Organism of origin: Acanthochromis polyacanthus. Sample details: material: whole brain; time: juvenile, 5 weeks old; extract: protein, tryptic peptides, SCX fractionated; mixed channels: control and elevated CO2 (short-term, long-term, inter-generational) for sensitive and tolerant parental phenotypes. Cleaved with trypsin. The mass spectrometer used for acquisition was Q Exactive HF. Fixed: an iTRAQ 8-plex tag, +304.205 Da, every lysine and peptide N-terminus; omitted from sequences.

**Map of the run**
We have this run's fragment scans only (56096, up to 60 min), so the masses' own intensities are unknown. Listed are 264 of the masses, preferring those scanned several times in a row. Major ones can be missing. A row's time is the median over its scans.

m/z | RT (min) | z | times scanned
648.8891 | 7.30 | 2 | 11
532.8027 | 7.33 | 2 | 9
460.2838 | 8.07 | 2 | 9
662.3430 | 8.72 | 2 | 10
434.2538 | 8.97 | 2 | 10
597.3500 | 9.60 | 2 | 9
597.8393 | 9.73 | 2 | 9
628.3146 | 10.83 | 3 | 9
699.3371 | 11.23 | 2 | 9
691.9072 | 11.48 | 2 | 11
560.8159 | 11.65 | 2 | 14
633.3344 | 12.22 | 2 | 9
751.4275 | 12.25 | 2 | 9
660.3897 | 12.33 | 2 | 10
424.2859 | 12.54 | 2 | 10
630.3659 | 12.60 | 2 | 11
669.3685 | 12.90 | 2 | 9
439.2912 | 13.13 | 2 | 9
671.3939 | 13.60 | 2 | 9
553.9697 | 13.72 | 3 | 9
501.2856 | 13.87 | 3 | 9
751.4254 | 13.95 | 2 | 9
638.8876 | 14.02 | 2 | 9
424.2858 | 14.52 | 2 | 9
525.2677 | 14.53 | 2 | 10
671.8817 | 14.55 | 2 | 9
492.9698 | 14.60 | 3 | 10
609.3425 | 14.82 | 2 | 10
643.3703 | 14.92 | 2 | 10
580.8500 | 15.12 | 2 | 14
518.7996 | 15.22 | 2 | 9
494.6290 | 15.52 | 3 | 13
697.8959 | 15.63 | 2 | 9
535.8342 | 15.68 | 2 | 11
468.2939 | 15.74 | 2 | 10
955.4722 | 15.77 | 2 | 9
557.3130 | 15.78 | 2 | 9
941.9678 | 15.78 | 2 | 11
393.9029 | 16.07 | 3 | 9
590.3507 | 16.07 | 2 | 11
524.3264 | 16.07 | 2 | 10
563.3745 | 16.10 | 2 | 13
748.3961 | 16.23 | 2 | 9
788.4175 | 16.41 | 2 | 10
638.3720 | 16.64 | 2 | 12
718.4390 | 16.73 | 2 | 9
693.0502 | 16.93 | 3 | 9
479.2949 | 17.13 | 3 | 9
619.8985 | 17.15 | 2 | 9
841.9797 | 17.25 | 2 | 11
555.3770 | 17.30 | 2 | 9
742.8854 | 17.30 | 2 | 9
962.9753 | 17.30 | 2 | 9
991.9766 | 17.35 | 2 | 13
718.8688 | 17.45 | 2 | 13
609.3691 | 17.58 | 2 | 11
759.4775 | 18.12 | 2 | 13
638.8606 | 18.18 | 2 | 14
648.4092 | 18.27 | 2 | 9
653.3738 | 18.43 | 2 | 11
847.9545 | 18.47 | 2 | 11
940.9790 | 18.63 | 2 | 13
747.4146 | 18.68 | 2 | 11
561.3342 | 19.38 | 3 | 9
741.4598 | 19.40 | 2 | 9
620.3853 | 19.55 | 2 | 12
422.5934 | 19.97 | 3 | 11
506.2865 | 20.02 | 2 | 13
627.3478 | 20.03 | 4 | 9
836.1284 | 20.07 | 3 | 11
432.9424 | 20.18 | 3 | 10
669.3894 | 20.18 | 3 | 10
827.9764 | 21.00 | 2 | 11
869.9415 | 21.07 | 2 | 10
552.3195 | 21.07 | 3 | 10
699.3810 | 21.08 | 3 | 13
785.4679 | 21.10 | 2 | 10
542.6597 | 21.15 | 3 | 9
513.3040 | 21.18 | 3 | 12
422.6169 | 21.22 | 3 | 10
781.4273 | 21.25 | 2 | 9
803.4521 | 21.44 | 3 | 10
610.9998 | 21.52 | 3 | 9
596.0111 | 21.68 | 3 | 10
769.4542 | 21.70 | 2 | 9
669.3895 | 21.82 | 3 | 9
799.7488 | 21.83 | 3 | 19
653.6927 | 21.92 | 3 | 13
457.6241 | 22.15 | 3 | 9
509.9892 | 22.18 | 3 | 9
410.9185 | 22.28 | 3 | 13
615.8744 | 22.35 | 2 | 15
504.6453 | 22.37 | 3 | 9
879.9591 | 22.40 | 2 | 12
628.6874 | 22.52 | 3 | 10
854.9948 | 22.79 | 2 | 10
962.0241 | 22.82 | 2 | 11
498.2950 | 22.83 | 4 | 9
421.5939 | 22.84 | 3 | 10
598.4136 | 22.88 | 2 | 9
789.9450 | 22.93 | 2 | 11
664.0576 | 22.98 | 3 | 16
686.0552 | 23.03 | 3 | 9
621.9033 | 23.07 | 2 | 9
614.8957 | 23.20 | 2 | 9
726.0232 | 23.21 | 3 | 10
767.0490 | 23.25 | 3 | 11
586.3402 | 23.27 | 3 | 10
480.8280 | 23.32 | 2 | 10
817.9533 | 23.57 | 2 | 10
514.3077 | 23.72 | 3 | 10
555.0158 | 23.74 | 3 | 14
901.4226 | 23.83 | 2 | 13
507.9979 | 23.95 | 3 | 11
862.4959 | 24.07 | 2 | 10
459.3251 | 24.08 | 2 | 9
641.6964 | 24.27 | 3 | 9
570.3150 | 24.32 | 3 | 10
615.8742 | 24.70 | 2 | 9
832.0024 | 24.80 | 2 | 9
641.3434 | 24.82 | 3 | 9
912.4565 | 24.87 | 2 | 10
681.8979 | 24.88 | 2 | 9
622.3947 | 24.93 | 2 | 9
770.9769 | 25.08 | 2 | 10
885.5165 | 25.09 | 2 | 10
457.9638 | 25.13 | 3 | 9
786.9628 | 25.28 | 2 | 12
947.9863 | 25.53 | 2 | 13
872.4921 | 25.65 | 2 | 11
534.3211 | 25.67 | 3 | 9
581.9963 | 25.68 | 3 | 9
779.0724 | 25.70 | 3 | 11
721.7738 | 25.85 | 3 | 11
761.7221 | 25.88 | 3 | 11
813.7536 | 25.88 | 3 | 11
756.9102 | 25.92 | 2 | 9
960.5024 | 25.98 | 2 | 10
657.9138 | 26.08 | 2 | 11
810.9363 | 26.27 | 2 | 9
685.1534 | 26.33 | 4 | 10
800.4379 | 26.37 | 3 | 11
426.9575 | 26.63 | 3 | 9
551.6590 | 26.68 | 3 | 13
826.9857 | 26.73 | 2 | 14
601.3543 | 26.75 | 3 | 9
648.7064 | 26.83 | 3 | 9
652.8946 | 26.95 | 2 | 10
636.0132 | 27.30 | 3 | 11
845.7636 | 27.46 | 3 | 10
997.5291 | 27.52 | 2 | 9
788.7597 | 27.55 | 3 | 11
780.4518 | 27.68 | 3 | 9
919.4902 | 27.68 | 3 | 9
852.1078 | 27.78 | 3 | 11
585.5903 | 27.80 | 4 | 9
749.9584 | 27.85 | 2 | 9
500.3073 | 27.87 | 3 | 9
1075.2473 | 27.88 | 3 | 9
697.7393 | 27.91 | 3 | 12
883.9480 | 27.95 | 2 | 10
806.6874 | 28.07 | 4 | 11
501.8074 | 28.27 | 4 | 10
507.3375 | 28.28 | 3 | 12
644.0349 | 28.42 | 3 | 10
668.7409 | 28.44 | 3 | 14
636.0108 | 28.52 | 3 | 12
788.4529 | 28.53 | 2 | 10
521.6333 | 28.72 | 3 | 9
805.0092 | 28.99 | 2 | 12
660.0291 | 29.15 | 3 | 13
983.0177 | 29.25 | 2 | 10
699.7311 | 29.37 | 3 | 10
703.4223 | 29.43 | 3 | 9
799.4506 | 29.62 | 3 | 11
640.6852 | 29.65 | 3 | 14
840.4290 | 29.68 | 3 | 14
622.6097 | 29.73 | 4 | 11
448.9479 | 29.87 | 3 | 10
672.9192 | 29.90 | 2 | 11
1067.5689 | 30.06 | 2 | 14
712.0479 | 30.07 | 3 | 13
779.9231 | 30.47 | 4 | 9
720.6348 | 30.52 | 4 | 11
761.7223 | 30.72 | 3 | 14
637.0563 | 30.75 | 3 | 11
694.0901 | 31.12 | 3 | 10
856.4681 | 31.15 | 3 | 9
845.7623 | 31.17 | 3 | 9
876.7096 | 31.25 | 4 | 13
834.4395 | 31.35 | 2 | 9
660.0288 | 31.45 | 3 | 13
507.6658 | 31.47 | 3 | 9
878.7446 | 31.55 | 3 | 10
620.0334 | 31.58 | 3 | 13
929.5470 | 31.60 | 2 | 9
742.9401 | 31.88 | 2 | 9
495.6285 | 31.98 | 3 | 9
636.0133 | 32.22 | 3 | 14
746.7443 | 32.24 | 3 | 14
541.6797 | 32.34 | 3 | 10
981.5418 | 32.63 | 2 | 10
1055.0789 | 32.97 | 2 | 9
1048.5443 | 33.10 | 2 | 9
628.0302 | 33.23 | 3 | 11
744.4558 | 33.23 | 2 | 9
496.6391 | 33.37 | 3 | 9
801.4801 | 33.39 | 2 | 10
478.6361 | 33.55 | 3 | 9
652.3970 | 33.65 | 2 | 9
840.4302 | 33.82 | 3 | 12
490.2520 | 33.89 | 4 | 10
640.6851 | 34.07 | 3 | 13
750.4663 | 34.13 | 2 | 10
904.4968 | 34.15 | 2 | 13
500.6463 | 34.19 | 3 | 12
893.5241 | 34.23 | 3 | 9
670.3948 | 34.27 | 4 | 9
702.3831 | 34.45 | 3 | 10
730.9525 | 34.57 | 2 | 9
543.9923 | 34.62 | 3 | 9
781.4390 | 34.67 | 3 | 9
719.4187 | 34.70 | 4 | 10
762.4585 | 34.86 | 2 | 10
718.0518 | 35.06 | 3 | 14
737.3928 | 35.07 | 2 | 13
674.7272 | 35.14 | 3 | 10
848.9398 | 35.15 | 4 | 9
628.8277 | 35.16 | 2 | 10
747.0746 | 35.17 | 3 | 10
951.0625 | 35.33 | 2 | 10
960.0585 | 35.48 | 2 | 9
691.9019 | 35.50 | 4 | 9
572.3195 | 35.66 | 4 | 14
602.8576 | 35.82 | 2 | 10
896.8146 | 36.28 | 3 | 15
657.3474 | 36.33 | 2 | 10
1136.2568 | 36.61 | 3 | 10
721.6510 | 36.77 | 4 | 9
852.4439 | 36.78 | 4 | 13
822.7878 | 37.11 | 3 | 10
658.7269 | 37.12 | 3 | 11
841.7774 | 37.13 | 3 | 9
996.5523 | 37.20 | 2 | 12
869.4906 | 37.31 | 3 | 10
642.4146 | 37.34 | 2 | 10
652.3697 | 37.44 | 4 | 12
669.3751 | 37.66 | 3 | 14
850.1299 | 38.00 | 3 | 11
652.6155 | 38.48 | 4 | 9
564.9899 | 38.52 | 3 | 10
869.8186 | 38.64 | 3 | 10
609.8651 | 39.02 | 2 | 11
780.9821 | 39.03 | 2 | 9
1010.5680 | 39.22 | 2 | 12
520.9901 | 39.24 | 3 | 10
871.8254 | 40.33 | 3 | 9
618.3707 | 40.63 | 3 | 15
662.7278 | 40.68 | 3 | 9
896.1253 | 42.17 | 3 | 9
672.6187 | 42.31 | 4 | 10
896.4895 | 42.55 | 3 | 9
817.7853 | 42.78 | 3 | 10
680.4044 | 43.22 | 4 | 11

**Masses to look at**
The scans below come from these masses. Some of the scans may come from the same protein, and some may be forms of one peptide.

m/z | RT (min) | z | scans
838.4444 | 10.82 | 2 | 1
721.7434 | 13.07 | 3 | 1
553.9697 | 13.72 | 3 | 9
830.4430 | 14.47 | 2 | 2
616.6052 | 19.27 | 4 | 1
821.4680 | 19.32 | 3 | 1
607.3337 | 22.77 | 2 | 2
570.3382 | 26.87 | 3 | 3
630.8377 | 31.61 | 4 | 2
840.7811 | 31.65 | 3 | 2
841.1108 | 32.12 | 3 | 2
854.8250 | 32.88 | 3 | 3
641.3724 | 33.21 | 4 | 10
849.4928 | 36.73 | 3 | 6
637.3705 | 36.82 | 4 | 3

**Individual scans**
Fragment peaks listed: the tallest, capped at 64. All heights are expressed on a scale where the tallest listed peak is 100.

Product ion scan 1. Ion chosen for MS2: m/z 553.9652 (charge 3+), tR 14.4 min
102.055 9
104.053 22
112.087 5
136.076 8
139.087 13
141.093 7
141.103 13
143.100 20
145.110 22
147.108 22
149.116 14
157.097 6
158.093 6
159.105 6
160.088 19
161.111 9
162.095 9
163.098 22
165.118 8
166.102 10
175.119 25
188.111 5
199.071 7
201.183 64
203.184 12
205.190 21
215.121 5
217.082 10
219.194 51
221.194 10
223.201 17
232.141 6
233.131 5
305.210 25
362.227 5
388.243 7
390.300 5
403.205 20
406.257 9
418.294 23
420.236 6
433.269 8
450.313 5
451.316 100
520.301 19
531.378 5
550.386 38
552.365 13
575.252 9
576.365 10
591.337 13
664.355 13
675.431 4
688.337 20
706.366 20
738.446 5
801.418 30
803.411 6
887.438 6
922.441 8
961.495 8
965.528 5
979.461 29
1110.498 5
Matches:
1) TNADTDGMVK | 99%
Assigned peaks: immonium M (104.053), tag ion (305.210), b1 (406.257), y1 (451.316), b2 (520.301), y2 (550.386), b3 (591.337), b4 (706.366), y4 (738.446), b6 (922.441), b7 (979.461), b8 (1110.498)

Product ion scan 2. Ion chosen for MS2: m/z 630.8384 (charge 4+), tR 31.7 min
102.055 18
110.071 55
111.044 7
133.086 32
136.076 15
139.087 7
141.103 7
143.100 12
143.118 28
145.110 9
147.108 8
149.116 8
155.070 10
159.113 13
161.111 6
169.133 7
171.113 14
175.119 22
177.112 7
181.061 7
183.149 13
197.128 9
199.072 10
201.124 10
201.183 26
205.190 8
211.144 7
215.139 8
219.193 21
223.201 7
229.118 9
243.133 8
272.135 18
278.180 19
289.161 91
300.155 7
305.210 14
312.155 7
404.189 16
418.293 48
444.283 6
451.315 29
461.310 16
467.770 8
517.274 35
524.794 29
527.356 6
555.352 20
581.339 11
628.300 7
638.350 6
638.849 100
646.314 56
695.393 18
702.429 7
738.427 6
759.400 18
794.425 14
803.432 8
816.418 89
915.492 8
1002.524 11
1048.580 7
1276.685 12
Matches:
1) RPFTQNLDLESVGIELDNR | 99%
Assigned peaks: immonium E (102.055), GI-CO internal (143.118), GI internal (171.113), y1 (175.119), LD-CO internal (201.124), LE-CO internal (215.139), LD internal (229.118), LE internal (243.133), y2-NH3 (272.135), y2 (289.161), GIE internal (300.155), tag ion (305.210), y3 (404.189), b1 (461.310), b5^2+ (467.770), y4 (517.274), b6^2+ (524.794), b7^2+ (581.339), y5-H2O (628.300), b8^2+ (638.849), y5 (646.314), b9^2+ (695.393), y6 (759.400), b11-H2O^2+ (794.425), b11^2+ (803.432), y7 (816.418), y8 (915.492), y9 (1002.524), b6 (1048.580), b8 (1276.685)

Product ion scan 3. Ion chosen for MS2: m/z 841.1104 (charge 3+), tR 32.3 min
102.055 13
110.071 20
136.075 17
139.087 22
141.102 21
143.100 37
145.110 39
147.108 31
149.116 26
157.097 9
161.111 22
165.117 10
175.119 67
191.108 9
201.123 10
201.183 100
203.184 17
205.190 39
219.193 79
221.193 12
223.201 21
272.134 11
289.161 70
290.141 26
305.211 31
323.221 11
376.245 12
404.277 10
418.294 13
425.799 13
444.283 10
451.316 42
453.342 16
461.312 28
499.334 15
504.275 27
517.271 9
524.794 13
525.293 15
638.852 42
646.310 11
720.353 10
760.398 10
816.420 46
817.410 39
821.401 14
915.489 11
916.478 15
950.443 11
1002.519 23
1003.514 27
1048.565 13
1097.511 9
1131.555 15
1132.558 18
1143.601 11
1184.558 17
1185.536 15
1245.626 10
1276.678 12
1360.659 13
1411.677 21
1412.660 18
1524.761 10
Matches: unidentified

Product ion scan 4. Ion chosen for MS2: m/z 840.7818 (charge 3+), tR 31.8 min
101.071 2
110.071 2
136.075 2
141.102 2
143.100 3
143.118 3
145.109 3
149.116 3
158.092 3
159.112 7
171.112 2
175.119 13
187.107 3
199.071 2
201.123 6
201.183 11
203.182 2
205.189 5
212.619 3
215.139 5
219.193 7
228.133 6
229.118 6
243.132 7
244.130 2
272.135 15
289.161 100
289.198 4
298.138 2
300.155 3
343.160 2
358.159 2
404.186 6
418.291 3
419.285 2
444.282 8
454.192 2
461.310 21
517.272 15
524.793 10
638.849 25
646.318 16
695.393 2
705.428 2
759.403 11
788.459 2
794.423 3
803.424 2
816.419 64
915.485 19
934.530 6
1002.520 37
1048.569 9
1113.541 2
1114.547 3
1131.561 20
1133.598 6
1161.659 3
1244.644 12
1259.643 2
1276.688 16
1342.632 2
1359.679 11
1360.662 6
Same neutral mass as scan 2, at another charge and at about the same time. The peaks in common include scan 2's y2, y3, y4, y5, y6, y7, y8 and y9.
Matches:
1) RPFTQNLDLESVGIELDNR | 99%
Assigned peaks: immonium Q (101.071), GI-CO internal (143.118), y1-NH3 (158.092), SV-CO internal (159.112), GI internal (171.112), y1 (175.119), SV internal (187.107), LD-CO internal (201.123), LE-CO internal (215.139), NL internal (228.133), LD internal (229.118), LE internal (243.132), SVG internal (244.130), y2-NH3 (272.135), y2 (289.161), GIE internal (300.155), NLD internal (343.160), DLE internal (358.159), y3 (404.186), b1 (461.310), y4 (517.272), b6^2+ (524.793), b8^2+ (638.849), y5 (646.318), b9^2+ (695.393), b3 (705.428), y6 (759.403), b4-H2O (788.459), b11-H2O^2+ (794.423), b11^2+ (803.424), y7 (816.419), y8 (915.485), b5 (934.530), y9 (1002.520), b6 (1048.569), y10-H2O (1113.541), y10-NH3 (1114.547), y10 (1131.561), b7 (1161.659), y11 (1244.644), b8-NH3 (1259.643), b8 (1276.688), y12-NH3 (1342.632), y12 (1359.679)

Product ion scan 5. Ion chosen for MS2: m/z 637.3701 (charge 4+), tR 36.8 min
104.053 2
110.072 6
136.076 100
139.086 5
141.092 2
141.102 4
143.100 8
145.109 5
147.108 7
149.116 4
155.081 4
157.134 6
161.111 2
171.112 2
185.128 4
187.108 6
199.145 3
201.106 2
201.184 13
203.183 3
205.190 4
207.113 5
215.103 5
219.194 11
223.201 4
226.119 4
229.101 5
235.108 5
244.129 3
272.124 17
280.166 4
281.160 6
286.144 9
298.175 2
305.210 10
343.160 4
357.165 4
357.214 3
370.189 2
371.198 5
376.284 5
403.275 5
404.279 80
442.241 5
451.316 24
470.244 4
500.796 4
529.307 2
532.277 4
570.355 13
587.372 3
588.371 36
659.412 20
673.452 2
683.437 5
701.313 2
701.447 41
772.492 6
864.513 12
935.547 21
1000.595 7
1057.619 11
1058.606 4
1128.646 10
Matches:
1) VPSIYAIGDVVAGPMLAHK | 99%
Assigned peaks: immonium M (104.053), immonium H (110.072), immonium Y (136.076), GP internal (155.081), AI-CO internal (157.134), IG internal (171.112), AI internal (185.128), DV-CO internal (187.108), VV internal (199.145), PM-CO internal (201.106), YA-CO internal (207.113), DV internal (215.103), AGP internal (226.119), PM internal (229.101), YA internal (235.108), GDV internal (272.124), PSI-H2O internal (280.166), PSI internal (298.175), tag ion (305.210), a1 (376.284), b1 (404.279), y1 (451.316), y6^2+ (500.796), y7^2+ (529.307), PSIYA internal (532.277), b3-H2O (570.355), y3 (659.412), a4 (673.452), b4-H2O (683.437), b4 (701.447), y4 (772.492), b5 (864.513), b6 (935.547), y6 (1000.595), y7 (1057.619), y8 (1128.646)

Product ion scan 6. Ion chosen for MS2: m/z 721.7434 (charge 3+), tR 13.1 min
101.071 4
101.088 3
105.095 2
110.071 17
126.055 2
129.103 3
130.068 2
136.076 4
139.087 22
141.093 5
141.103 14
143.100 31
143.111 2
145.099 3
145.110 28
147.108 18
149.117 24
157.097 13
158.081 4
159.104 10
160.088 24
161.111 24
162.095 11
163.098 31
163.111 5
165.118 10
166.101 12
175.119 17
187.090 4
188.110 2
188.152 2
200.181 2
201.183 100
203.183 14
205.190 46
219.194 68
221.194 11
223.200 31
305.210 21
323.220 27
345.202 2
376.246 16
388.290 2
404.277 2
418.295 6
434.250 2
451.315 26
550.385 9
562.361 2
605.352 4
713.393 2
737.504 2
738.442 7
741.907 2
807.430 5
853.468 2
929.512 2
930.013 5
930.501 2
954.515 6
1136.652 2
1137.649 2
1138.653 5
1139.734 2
Against scan 1, this peptide measures about 503.33 Da heavier. The peaks in common include scan 1's y1, y2 and y4.
Matches:
1) AKTNADTDGMVK | 90%
Assigned peaks: tag ion (305.210), b1 (376.246), y1 (451.315), y2 (550.385), b6^2+ (605.352), b8^2+ (713.393), y4 (738.442), b9^2+ (741.907), b10^2+ (807.430), y5 (853.468), y6 (954.515)

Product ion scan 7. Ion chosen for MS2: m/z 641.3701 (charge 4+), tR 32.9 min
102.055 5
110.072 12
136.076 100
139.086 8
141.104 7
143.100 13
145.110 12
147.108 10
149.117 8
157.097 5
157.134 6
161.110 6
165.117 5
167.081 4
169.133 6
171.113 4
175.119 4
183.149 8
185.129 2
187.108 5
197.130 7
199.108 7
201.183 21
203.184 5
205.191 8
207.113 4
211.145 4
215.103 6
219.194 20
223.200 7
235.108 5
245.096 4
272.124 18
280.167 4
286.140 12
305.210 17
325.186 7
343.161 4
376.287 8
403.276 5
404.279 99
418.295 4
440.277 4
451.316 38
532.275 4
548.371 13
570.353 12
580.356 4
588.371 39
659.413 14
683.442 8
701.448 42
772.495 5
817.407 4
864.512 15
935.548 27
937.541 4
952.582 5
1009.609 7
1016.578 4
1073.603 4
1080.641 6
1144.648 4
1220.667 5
Against scan 5, this peptide measures about 16.00 Da heavier. The peaks in common include that scan's b1, b4, b5, b6, y1, y3 and y4. Shifted by that mass: that scan's y6 to 1016.578, y7 to 1073.603, y8 to 1144.648.
Matches:
1) VPSIYAIGDVVAGPM[Oxidation]LAHK | 99%
Assigned peaks: immonium H (110.072), immonium Y (136.076), AI-CO internal (157.134), IG internal (171.113), AI internal (185.129), DV-CO internal (187.108), YA-CO internal (207.113), DV internal (215.103), YA internal (235.108), PM[Oxidation] internal (245.096), GDV internal (272.124), IGD internal (286.140), tag ion (305.210), VAGP internal (325.186), a1 (376.287), b1 (404.279), y1 (451.316), PSIYA internal (532.275), b3-H2O (570.353), b3 (588.371), y3 (659.413), b4-H2O (683.442), b4 (701.448), y4 (772.495), b5 (864.512), b6 (935.548), y6-CH4SO (952.582), y7-CH4SO (1009.609), y6 (1016.578), y7 (1073.603), y8-CH4SO (1080.641), y8 (1144.648), b9 (1220.667)

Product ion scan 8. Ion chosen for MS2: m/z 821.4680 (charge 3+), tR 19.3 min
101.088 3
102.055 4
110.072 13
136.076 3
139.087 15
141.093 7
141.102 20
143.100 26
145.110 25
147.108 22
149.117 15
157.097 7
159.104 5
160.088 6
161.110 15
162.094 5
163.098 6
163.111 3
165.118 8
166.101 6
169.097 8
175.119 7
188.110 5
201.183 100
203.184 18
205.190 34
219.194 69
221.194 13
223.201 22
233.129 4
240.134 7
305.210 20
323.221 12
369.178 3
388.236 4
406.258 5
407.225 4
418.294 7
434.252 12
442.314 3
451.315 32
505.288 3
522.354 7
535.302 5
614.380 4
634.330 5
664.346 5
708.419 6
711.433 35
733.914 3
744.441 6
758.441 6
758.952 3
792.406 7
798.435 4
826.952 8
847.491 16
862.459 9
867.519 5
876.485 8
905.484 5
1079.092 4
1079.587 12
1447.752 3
Matches:
1) TEEQLKEEGVPYK | 99%
Assigned peaks: immonium E (102.055), immonium Y (136.076), tag ion (305.210), b1 (406.258), y1 (451.315), b2 (535.302), y2 (614.380), b3 (664.346), y3 (711.433), b7^2+ (733.914), b4 (792.406), b8^2+ (798.435), b9^2+ (826.952), y5 (867.519), b10^2+ (876.485), b5 (905.484)

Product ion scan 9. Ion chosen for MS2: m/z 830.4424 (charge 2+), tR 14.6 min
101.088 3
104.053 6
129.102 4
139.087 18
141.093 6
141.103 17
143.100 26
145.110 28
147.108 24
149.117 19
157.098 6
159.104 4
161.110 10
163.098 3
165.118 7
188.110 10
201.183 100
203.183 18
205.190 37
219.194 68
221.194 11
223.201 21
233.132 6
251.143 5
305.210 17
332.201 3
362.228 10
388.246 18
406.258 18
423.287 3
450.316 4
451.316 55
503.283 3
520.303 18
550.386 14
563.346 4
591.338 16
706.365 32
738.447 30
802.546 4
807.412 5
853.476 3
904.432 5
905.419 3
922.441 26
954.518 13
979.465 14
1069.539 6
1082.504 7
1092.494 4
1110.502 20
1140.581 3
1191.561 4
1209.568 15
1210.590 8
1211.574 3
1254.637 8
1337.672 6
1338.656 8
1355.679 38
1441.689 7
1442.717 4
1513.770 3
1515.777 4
Same neutral mass as scan 1, at another charge and at about the same time. The peaks in common include scan 1's b3, b4, b6, b7, b8, y1, y2 and y4.
Matches:
1) TNADTDGMVK | 99%
Assigned peaks: immonium M (104.053), tag ion (305.210), b1 (406.258), y1 (451.316), b2-NH3 (503.283), b2 (520.303), y2 (550.386), a3 (563.346), b3 (591.338), b4 (706.365), y4 (738.447), b5 (807.412), y5 (853.476), b6-H2O (904.432), b6-NH3 (905.419), b6 (922.441), y6 (954.518), b7 (979.465), y7 (1069.539), a8 (1082.504), b8-H2O (1092.494), b8 (1110.502), y8 (1140.581), b9-H2O (1191.561), b9 (1209.568), y9 (1254.637)

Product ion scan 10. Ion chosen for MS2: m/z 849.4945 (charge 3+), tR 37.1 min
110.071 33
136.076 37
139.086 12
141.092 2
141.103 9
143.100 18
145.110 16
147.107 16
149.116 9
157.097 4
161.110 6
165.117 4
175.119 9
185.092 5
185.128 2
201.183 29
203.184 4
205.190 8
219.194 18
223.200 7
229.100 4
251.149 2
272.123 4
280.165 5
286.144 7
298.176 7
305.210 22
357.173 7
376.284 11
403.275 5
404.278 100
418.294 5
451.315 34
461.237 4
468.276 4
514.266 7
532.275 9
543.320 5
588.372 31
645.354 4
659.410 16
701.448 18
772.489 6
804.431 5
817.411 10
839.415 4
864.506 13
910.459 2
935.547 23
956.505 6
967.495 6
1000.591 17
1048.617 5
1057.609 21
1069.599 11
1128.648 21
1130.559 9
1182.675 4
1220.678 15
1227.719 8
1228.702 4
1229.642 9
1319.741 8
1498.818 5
The same neutral mass as scan 5, in a different charge state and at about the same time. Recurring here: that scan's b5, b6, y1, y3, y4, y6, y7 and y8.
Matches:
1) VPSIYAIGDVVAGPMLAHK | 99%
Assigned peaks: immonium H (110.071), immonium Y (136.076), PS-CO internal (157.097), PS internal (185.092), AI internal (185.128), PM internal (229.100), GDV internal (272.123), PSI-H2O internal (280.165), PSI internal (298.176), tag ion (305.210), AIGD internal (357.173), a1 (376.284), b1 (404.278), y1 (451.315), PSIY internal (461.237), PSIYA internal (532.275), b3 (588.372), PSIYAI internal (645.354), y3 (659.410), b4 (701.448), y4 (772.489), b5 (864.506), b6 (935.547), y6 (1000.591), b7 (1048.617), y7 (1057.609), y8 (1128.648), b9 (1220.678), y9 (1227.719), b10 (1319.741), y12 (1498.818)

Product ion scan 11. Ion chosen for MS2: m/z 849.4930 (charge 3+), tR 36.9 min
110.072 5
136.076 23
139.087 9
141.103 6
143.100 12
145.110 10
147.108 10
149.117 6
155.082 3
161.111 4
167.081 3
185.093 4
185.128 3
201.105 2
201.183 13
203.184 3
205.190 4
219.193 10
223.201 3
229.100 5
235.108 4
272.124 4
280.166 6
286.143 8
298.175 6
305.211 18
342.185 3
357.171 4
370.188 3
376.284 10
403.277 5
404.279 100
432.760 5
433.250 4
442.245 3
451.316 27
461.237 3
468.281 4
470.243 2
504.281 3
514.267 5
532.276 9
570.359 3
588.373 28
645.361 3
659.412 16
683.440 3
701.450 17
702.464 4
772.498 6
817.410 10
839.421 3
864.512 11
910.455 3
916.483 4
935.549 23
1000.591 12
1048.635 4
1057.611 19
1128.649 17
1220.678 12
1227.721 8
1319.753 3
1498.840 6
The same precursor as scan 10 and at about the same time. Shared peaks include that scan's y1, y3, y4, y6, y7, y8, y9 and y12.
Matches:
1) VPSIYAIGDVVAGPMLAHK | 99%
Assigned peaks: immonium H (110.072), immonium Y (136.076), GP internal (155.082), PS-H2O internal (167.081), PS internal (185.093), AI internal (185.128), PM-CO internal (201.105), PM internal (229.100), YA internal (235.108), GDV internal (272.124), PSI-H2O internal (280.166), PSI internal (298.175), tag ion (305.211), PML internal (342.185), a1 (376.284), b1 (404.279), y1 (451.316), PSIY internal (461.237), PSIYA internal (532.276), b3-H2O (570.359), b3 (588.373), PSIYAI internal (645.361), y3 (659.412), b4-H2O (683.440), b4 (701.450), y4 (772.498), b5 (864.512), b6 (935.549), y6 (1000.591), b7 (1048.635), y7 (1057.611), y8 (1128.649), b9 (1220.678), y9 (1227.721), b10 (1319.753), y12 (1498.840)

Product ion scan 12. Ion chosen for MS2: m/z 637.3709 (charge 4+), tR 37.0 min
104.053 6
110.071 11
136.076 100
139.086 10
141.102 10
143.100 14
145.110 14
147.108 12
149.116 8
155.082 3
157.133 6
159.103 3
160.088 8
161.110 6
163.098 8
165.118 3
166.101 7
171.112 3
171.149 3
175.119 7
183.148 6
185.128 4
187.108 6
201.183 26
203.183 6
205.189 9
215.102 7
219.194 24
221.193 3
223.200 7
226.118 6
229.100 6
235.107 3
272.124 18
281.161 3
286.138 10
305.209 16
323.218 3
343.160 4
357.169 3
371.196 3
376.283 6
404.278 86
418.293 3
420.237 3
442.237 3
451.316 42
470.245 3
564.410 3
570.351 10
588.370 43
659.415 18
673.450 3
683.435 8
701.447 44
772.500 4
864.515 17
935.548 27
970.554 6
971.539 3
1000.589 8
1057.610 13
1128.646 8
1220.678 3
Same neutral mass as scan 11, at another charge and at about the same time. Recurring here: scan 11's b6, b9, y1, y3, y4, y6, y7 and y8.
Matches:
1) VPSIYAIGDVVAGPMLAHK | 99%
Assigned peaks: immonium M (104.053), immonium H (110.071), immonium Y (136.076), GP internal (155.082), AI-CO internal (157.133), IG internal (171.112), AI internal (185.128), DV-CO internal (187.108), DV internal (215.102), AGP internal (226.118), PM internal (229.100), YA internal (235.107), GDV internal (272.124), IGD internal (286.138), a1 (376.283), b1 (404.278), y1 (451.316), b3-H2O (570.351), b3 (588.370), y3 (659.415), a4 (673.450), b4-H2O (683.435), b4 (701.447), y4 (772.500), b5 (864.515), b6 (935.548), y16-NH3^2+ (971.539), y6 (1000.589), y7 (1057.610), y8 (1128.646), b9 (1220.678)

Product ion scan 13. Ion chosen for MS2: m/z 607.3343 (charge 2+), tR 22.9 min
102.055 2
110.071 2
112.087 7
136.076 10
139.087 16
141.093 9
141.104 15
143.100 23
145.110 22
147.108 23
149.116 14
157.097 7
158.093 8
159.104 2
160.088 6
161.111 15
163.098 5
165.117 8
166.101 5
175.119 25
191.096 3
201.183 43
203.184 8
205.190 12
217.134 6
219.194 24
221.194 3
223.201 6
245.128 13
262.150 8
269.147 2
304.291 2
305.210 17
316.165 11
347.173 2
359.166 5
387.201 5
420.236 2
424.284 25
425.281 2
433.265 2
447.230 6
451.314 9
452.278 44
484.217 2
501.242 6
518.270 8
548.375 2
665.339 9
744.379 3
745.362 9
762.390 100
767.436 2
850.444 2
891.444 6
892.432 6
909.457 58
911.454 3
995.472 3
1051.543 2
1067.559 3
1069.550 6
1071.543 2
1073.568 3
Matches:
1) FPFAANSR | 99%
Assigned peaks: immonium R-NH3 (112.087), y1-NH3 (158.093), y1 (175.119), y2-NH3 (245.128), y2 (262.150), tag ion (305.210), PFA internal (316.165), y3-NH3 (359.166), PFAA internal (387.201), a1 (424.284), y4 (447.230), b1 (452.278), y5-NH3 (501.242), y5 (518.270), y6 (665.339), y7-H2O (744.379), y7-NH3 (745.362), y7 (762.390), b4 (767.436)

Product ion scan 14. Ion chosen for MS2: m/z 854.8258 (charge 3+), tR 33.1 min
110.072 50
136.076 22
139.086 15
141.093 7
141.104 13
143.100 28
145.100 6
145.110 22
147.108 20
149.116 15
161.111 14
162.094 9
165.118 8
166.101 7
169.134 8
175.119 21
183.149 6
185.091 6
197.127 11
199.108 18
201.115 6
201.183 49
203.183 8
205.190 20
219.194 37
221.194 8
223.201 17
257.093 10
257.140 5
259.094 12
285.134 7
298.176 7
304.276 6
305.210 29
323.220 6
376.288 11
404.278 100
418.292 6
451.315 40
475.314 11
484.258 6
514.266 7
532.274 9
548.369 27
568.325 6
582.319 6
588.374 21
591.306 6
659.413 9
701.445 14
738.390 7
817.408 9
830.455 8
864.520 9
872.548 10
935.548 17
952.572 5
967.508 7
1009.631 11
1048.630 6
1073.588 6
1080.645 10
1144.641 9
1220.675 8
Same neutral mass as scan 7, at another charge and at about the same time. The peaks in common include that scan's b4, b5, b6, b9, y1, y3, y7 and y8.
Matches:
1) VPSIYAIGDVVAGPM[Oxidation]LAHK | 99%
Assigned peaks: immonium H (110.072), immonium Y (136.076), PSI internal (298.176), tag ion (305.210), a1 (376.288), b1 (404.278), y1 (451.315), PSIYA internal (532.274), y3 (659.413), b4 (701.445), b5 (864.520), b6 (935.548), b7 (1048.630), y7 (1073.588), y8-CH4SO (1080.645), y8 (1144.641), b9 (1220.675)

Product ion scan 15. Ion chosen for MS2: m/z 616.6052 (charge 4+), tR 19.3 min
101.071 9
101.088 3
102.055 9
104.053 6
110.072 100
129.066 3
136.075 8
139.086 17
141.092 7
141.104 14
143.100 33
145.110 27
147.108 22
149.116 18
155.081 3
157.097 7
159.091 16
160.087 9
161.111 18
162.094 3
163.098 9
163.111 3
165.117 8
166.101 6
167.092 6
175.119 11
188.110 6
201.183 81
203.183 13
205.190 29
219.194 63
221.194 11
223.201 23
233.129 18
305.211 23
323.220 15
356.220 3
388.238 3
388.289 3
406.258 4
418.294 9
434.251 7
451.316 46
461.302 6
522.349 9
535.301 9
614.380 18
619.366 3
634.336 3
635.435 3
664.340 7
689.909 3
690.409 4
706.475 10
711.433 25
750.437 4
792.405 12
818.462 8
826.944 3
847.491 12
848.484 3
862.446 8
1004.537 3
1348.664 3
Matches:
1) TEEQLKEEGVPYK picked at isotope +1 | 99%
Assigned peaks: immonium Q (101.071), immonium E (102.055), immonium Y (136.075), tag ion (305.211), y3^2+ (356.220), b1 (406.258), y1 (451.316), b2 (535.301), y2 (614.380), b3 (664.340), y3 (711.433), b4 (792.405), b9^2+ (826.944)

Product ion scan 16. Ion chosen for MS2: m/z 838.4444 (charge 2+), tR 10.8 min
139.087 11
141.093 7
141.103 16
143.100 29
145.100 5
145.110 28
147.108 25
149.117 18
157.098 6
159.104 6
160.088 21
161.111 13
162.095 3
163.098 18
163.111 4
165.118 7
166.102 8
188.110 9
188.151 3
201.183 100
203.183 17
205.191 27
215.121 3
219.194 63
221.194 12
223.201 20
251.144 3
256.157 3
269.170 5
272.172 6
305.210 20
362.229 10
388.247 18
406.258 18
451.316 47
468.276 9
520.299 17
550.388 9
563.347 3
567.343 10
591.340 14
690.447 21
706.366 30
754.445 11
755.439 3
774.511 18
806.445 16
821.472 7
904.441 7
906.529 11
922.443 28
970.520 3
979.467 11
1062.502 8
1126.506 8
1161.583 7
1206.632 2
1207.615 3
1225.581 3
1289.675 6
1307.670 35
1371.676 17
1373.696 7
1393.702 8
Compared with scan 1, this peptide measures about 16.00 Da heavier. The peaks in common include scan 1's b1, b2, b3, b4, b6, b7, y1 and y2. Moved by the same mass: that scan's b8 to 1126.506, y4 to 754.445.
Matches:
1) TNADTDGM[Oxidation]VK | 99%
Assigned peaks: b1 (406.258), y1 (451.316), b2 (520.299), y2 (550.388), a3 (563.347), b3 (591.340), y4-CH4SO (690.447), b4 (706.366), y4 (754.445), precursor-CH4SO^2+ (806.445), b6-H2O (904.441), b6 (922.443), y6 (970.520), b7 (979.467), b8-CH4SO (1062.502), b8 (1126.506), y9-CH4SO (1206.632), b9 (1225.581)

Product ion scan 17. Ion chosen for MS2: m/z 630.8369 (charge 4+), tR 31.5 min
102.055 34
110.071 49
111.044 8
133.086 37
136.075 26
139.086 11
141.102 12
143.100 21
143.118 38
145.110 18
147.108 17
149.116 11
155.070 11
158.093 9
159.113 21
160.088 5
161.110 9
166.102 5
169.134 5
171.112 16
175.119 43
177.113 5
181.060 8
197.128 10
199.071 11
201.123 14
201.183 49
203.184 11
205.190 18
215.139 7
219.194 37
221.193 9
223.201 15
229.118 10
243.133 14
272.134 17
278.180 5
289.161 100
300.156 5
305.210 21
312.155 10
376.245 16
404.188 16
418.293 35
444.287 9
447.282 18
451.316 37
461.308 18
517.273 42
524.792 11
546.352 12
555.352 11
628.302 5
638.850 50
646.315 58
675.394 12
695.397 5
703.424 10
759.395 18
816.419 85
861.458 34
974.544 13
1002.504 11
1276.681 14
Same neutral mass as scan 4, at another charge and at about the same time. The peaks in common include that scan's y1, y2, y3, y4, y5, y6, y7 and y9.
Matches:
1) RPFTQNLDLESVGIELDNR | 99%
Assigned peaks: immonium E (102.055), y1-NH3 (158.093), y1 (175.119), y2-NH3 (272.134), y2 (289.161), GIE internal (300.156), tag ion (305.210), y3 (404.188), b1 (461.308), y4 (517.273), b6^2+ (524.792), y5-H2O (628.302), b8^2+ (638.850), y5 (646.315), b9^2+ (695.397), y6 (759.395), y7 (816.419), y9 (1002.504), b8 (1276.681)

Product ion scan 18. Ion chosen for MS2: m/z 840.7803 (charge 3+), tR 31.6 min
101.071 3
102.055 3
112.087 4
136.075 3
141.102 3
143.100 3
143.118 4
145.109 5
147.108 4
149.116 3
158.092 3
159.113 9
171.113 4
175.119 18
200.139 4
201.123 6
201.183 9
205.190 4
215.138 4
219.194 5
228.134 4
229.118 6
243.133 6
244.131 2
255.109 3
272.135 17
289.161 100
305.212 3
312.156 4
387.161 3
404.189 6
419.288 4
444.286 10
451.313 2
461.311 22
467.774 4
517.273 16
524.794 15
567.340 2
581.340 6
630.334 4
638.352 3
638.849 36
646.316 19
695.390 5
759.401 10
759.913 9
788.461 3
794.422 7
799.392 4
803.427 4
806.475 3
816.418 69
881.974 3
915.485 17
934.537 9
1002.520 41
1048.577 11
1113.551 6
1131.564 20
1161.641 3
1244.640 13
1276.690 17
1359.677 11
Same neutral mass as scan 17, at another charge and at about the same time. The peaks in common include that scan's y1, y2, y3, y4, y5, y6, y7 and y9.
Matches:
1) RPFTQNLDLESVGIELDNR | 99%
Assigned peaks: immonium Q (101.071), immonium E (102.055), immonium R-NH3 (112.087), GI-CO internal (143.118), y1-NH3 (158.092), GI internal (171.113), y1 (175.119), NL-CO internal (200.139), LD-CO internal (201.123), LE-CO internal (215.138), NL internal (228.134), LD internal (229.118), LE internal (243.133), SVG internal (244.131), y2-NH3 (272.135), y2 (289.161), tag ion (305.212), y3-NH3 (387.161), y3 (404.189), b1 (461.311), b5^2+ (467.774), y4 (517.273), b6^2+ (524.794), b7^2+ (581.340), b8-NH3^2+ (630.334), b8^2+ (638.849), y5 (646.316), b9^2+ (695.390), y6 (759.401), b10^2+ (759.913), b4-H2O (788.461), b11-H2O^2+ (794.422), y7-NH3 (799.392), b11^2+ (803.427), b4 (806.475), y7 (816.418), y8 (915.485), b5 (934.537), y9 (1002.520), b6 (1048.577), y10-H2O (1113.551), y10 (1131.564), y11 (1244.640), b8 (1276.690), y12 (1359.677)

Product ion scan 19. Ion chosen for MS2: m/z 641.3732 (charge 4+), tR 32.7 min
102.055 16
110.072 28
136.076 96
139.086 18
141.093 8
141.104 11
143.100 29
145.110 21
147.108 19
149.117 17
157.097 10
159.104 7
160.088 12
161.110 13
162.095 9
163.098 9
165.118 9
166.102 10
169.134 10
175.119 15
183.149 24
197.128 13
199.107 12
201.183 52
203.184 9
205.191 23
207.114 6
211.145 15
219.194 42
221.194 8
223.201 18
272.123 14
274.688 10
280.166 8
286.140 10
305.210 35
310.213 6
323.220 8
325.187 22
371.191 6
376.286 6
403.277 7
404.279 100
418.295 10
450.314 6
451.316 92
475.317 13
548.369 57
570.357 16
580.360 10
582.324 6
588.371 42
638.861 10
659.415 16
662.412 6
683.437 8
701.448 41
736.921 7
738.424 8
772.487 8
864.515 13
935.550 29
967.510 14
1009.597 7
The same neutral mass as scan 14, in a different charge state and at about the same time. Shared peaks include that scan's b1, b4, b5, b6, y1 and y3.
Matches:
1) VPSIYAIGDVVAGPM[Oxidation]LAHK | 90%
Assigned peaks: immonium H (110.072), immonium Y (136.076), GDV internal (272.123), IGD internal (286.140), tag ion (305.210), VAGP internal (325.187), GDVV internal (371.191), a1 (376.286), b1 (404.279), y1 (451.316), b3-H2O (570.357), b3 (588.371), y3 (659.415), b4-H2O (683.437), b4 (701.448), y4 (772.487), b5 (864.515), b6 (935.550)

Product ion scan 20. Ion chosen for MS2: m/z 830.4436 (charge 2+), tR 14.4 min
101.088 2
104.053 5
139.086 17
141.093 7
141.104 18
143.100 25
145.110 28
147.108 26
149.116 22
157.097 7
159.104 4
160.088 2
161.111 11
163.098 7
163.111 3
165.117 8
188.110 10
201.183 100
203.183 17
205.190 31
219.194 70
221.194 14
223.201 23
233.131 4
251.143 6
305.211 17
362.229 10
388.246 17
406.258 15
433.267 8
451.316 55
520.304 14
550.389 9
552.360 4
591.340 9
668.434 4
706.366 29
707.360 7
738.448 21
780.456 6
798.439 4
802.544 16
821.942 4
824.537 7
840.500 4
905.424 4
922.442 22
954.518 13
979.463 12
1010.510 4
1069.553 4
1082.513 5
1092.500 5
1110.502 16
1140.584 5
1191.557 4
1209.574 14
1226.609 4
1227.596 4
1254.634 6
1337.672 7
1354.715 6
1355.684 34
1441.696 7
The same neutral mass as scan 1, at another charge and at about the same time. The peaks in common include that scan's b3, b4, b6, b7, b8, y1, y2 and y4.
Matches:
1) TNADTDGMVK | 99%
Assigned peaks: immonium M (104.053), tag ion (305.211), b1 (406.258), y1 (451.316), b2 (520.304), y2 (550.389), b3 (591.340), b4 (706.366), y4 (738.448), precursor-NH3^2+ (821.942), b6-NH3 (905.424), b6 (922.442), y6 (954.518), b7 (979.463), y7 (1069.553), a8 (1082.513), b8-H2O (1092.500), b8 (1110.502), y8 (1140.584), b9-H2O (1191.557), b9 (1209.574), y9 (1254.634)

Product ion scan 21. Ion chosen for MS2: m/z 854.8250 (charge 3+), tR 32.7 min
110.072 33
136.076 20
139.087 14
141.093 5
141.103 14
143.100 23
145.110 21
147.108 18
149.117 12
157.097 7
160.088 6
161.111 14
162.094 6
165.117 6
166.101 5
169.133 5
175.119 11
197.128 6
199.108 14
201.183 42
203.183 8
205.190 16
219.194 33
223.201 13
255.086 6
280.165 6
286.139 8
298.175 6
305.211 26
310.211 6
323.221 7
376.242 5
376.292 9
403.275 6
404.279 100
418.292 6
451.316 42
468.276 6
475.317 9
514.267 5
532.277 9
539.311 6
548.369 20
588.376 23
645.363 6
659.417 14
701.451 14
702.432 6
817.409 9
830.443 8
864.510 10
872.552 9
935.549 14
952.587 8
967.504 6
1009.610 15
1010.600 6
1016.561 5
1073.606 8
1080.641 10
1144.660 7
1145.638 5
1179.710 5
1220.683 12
The same neutral mass as scan 7, at another charge and at about the same time. The peaks in common include scan 7's b4, b5, b6, b9, y1, y3, y7 and y8.
Matches:
1) VPSIYAIGDVVAGPM[Oxidation]LAHK | 99%
Assigned peaks: immonium H (110.072), immonium Y (136.076), PSI-H2O internal (280.165), IGD internal (286.139), PSI internal (298.175), tag ion (305.211), a1 (376.292), b1 (404.279), y1 (451.316), PSIYA internal (532.277), b3 (588.376), PSIYAI internal (645.363), y3 (659.417), b4 (701.451), b5 (864.510), b6 (935.549), y6-CH4SO (952.587), y7-CH4SO (1009.610), y7 (1073.606), y8-CH4SO (1080.641), y8 (1144.660), y9-CH4SO (1179.710), b9 (1220.683)

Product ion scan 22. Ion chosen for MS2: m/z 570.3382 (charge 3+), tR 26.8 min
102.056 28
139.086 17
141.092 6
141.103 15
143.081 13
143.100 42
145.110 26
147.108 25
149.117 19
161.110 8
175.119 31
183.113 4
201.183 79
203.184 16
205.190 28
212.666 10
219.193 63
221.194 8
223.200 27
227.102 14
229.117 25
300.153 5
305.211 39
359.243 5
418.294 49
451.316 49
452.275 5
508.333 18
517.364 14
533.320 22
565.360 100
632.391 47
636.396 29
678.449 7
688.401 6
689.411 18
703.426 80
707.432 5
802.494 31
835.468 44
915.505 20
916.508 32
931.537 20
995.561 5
Matches:
1) IDVAVEAAAGGK | 99%
Assigned peaks: immonium E (102.056), AVE internal (300.153), tag ion (305.211), b1 (418.294), y1 (451.316), y2 (508.333), b2 (533.320), y3 (565.360), b3 (632.391), y4 (636.396), b4 (703.426), y5 (707.432), b5 (802.494), b6 (931.537)

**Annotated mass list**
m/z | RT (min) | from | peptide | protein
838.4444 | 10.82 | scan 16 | TNADTDGM[Oxidation]VK | Dihydrolipoyl dehydrogenase (A0A3Q1EKF1)
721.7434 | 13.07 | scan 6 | AKTNADTDGMVK | Dihydrolipoyl dehydrogenase (A0A3Q1EKF1)
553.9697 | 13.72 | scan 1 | TNADTDGMVK | Dihydrolipoyl dehydrogenase (A0A3Q1EKF1)
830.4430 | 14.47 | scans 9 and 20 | TNADTDGMVK | Dihydrolipoyl dehydrogenase (A0A3Q1EKF1)
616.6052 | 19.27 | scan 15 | TEEQLKEEGVPYK picked at isotope +1 | Dihydrolipoyl dehydrogenase (A0A3Q1EKF1)
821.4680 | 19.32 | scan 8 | TEEQLKEEGVPYK | Dihydrolipoyl dehydrogenase (A0A3Q1EKF1)
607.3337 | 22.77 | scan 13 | FPFAANSR | Dihydrolipoyl dehydrogenase (A0A3Q1EKF1)
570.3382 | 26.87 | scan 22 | IDVAVEAAAGGK | Dihydrolipoyl dehydrogenase (A0A3Q1EKF1)
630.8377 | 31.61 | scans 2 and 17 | RPFTQNLDLESVGIELDNR | Dihydrolipoyl dehydrogenase (A0A3Q1EKF1)
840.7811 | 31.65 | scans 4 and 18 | RPFTQNLDLESVGIELDNR | Dihydrolipoyl dehydrogenase (A0A3Q1EKF1)
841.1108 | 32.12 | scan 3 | unknown | -
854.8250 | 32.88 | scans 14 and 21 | VPSIYAIGDVVAGPM[Oxidation]LAHK | Dihydrolipoyl dehydrogenase (A0A3Q1EKF1)
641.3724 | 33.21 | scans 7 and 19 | VPSIYAIGDVVAGPM[Oxidation]LAHK | Dihydrolipoyl dehydrogenase (A0A3Q1EKF1)
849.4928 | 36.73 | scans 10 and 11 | VPSIYAIGDVVAGPMLAHK | Dihydrolipoyl dehydrogenase (A0A3Q1EKF1)
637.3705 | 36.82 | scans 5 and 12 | VPSIYAIGDVVAGPMLAHK | Dihydrolipoyl dehydrogenase (A0A3Q1EKF1)

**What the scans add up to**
- Scans 1, 2, 4, 5, 6, 7, 8, 9, 10, 11, 12, 13, 14, 15, 16, 17, 18, 19, 20, 21 and 22: 7 peptides of Dihydrolipoyl dehydrogenase (A0A3Q1EKF1). These scans cover residues 288-299, 315-333, 346-364, 404-416 and 420-439 of its 563 residues.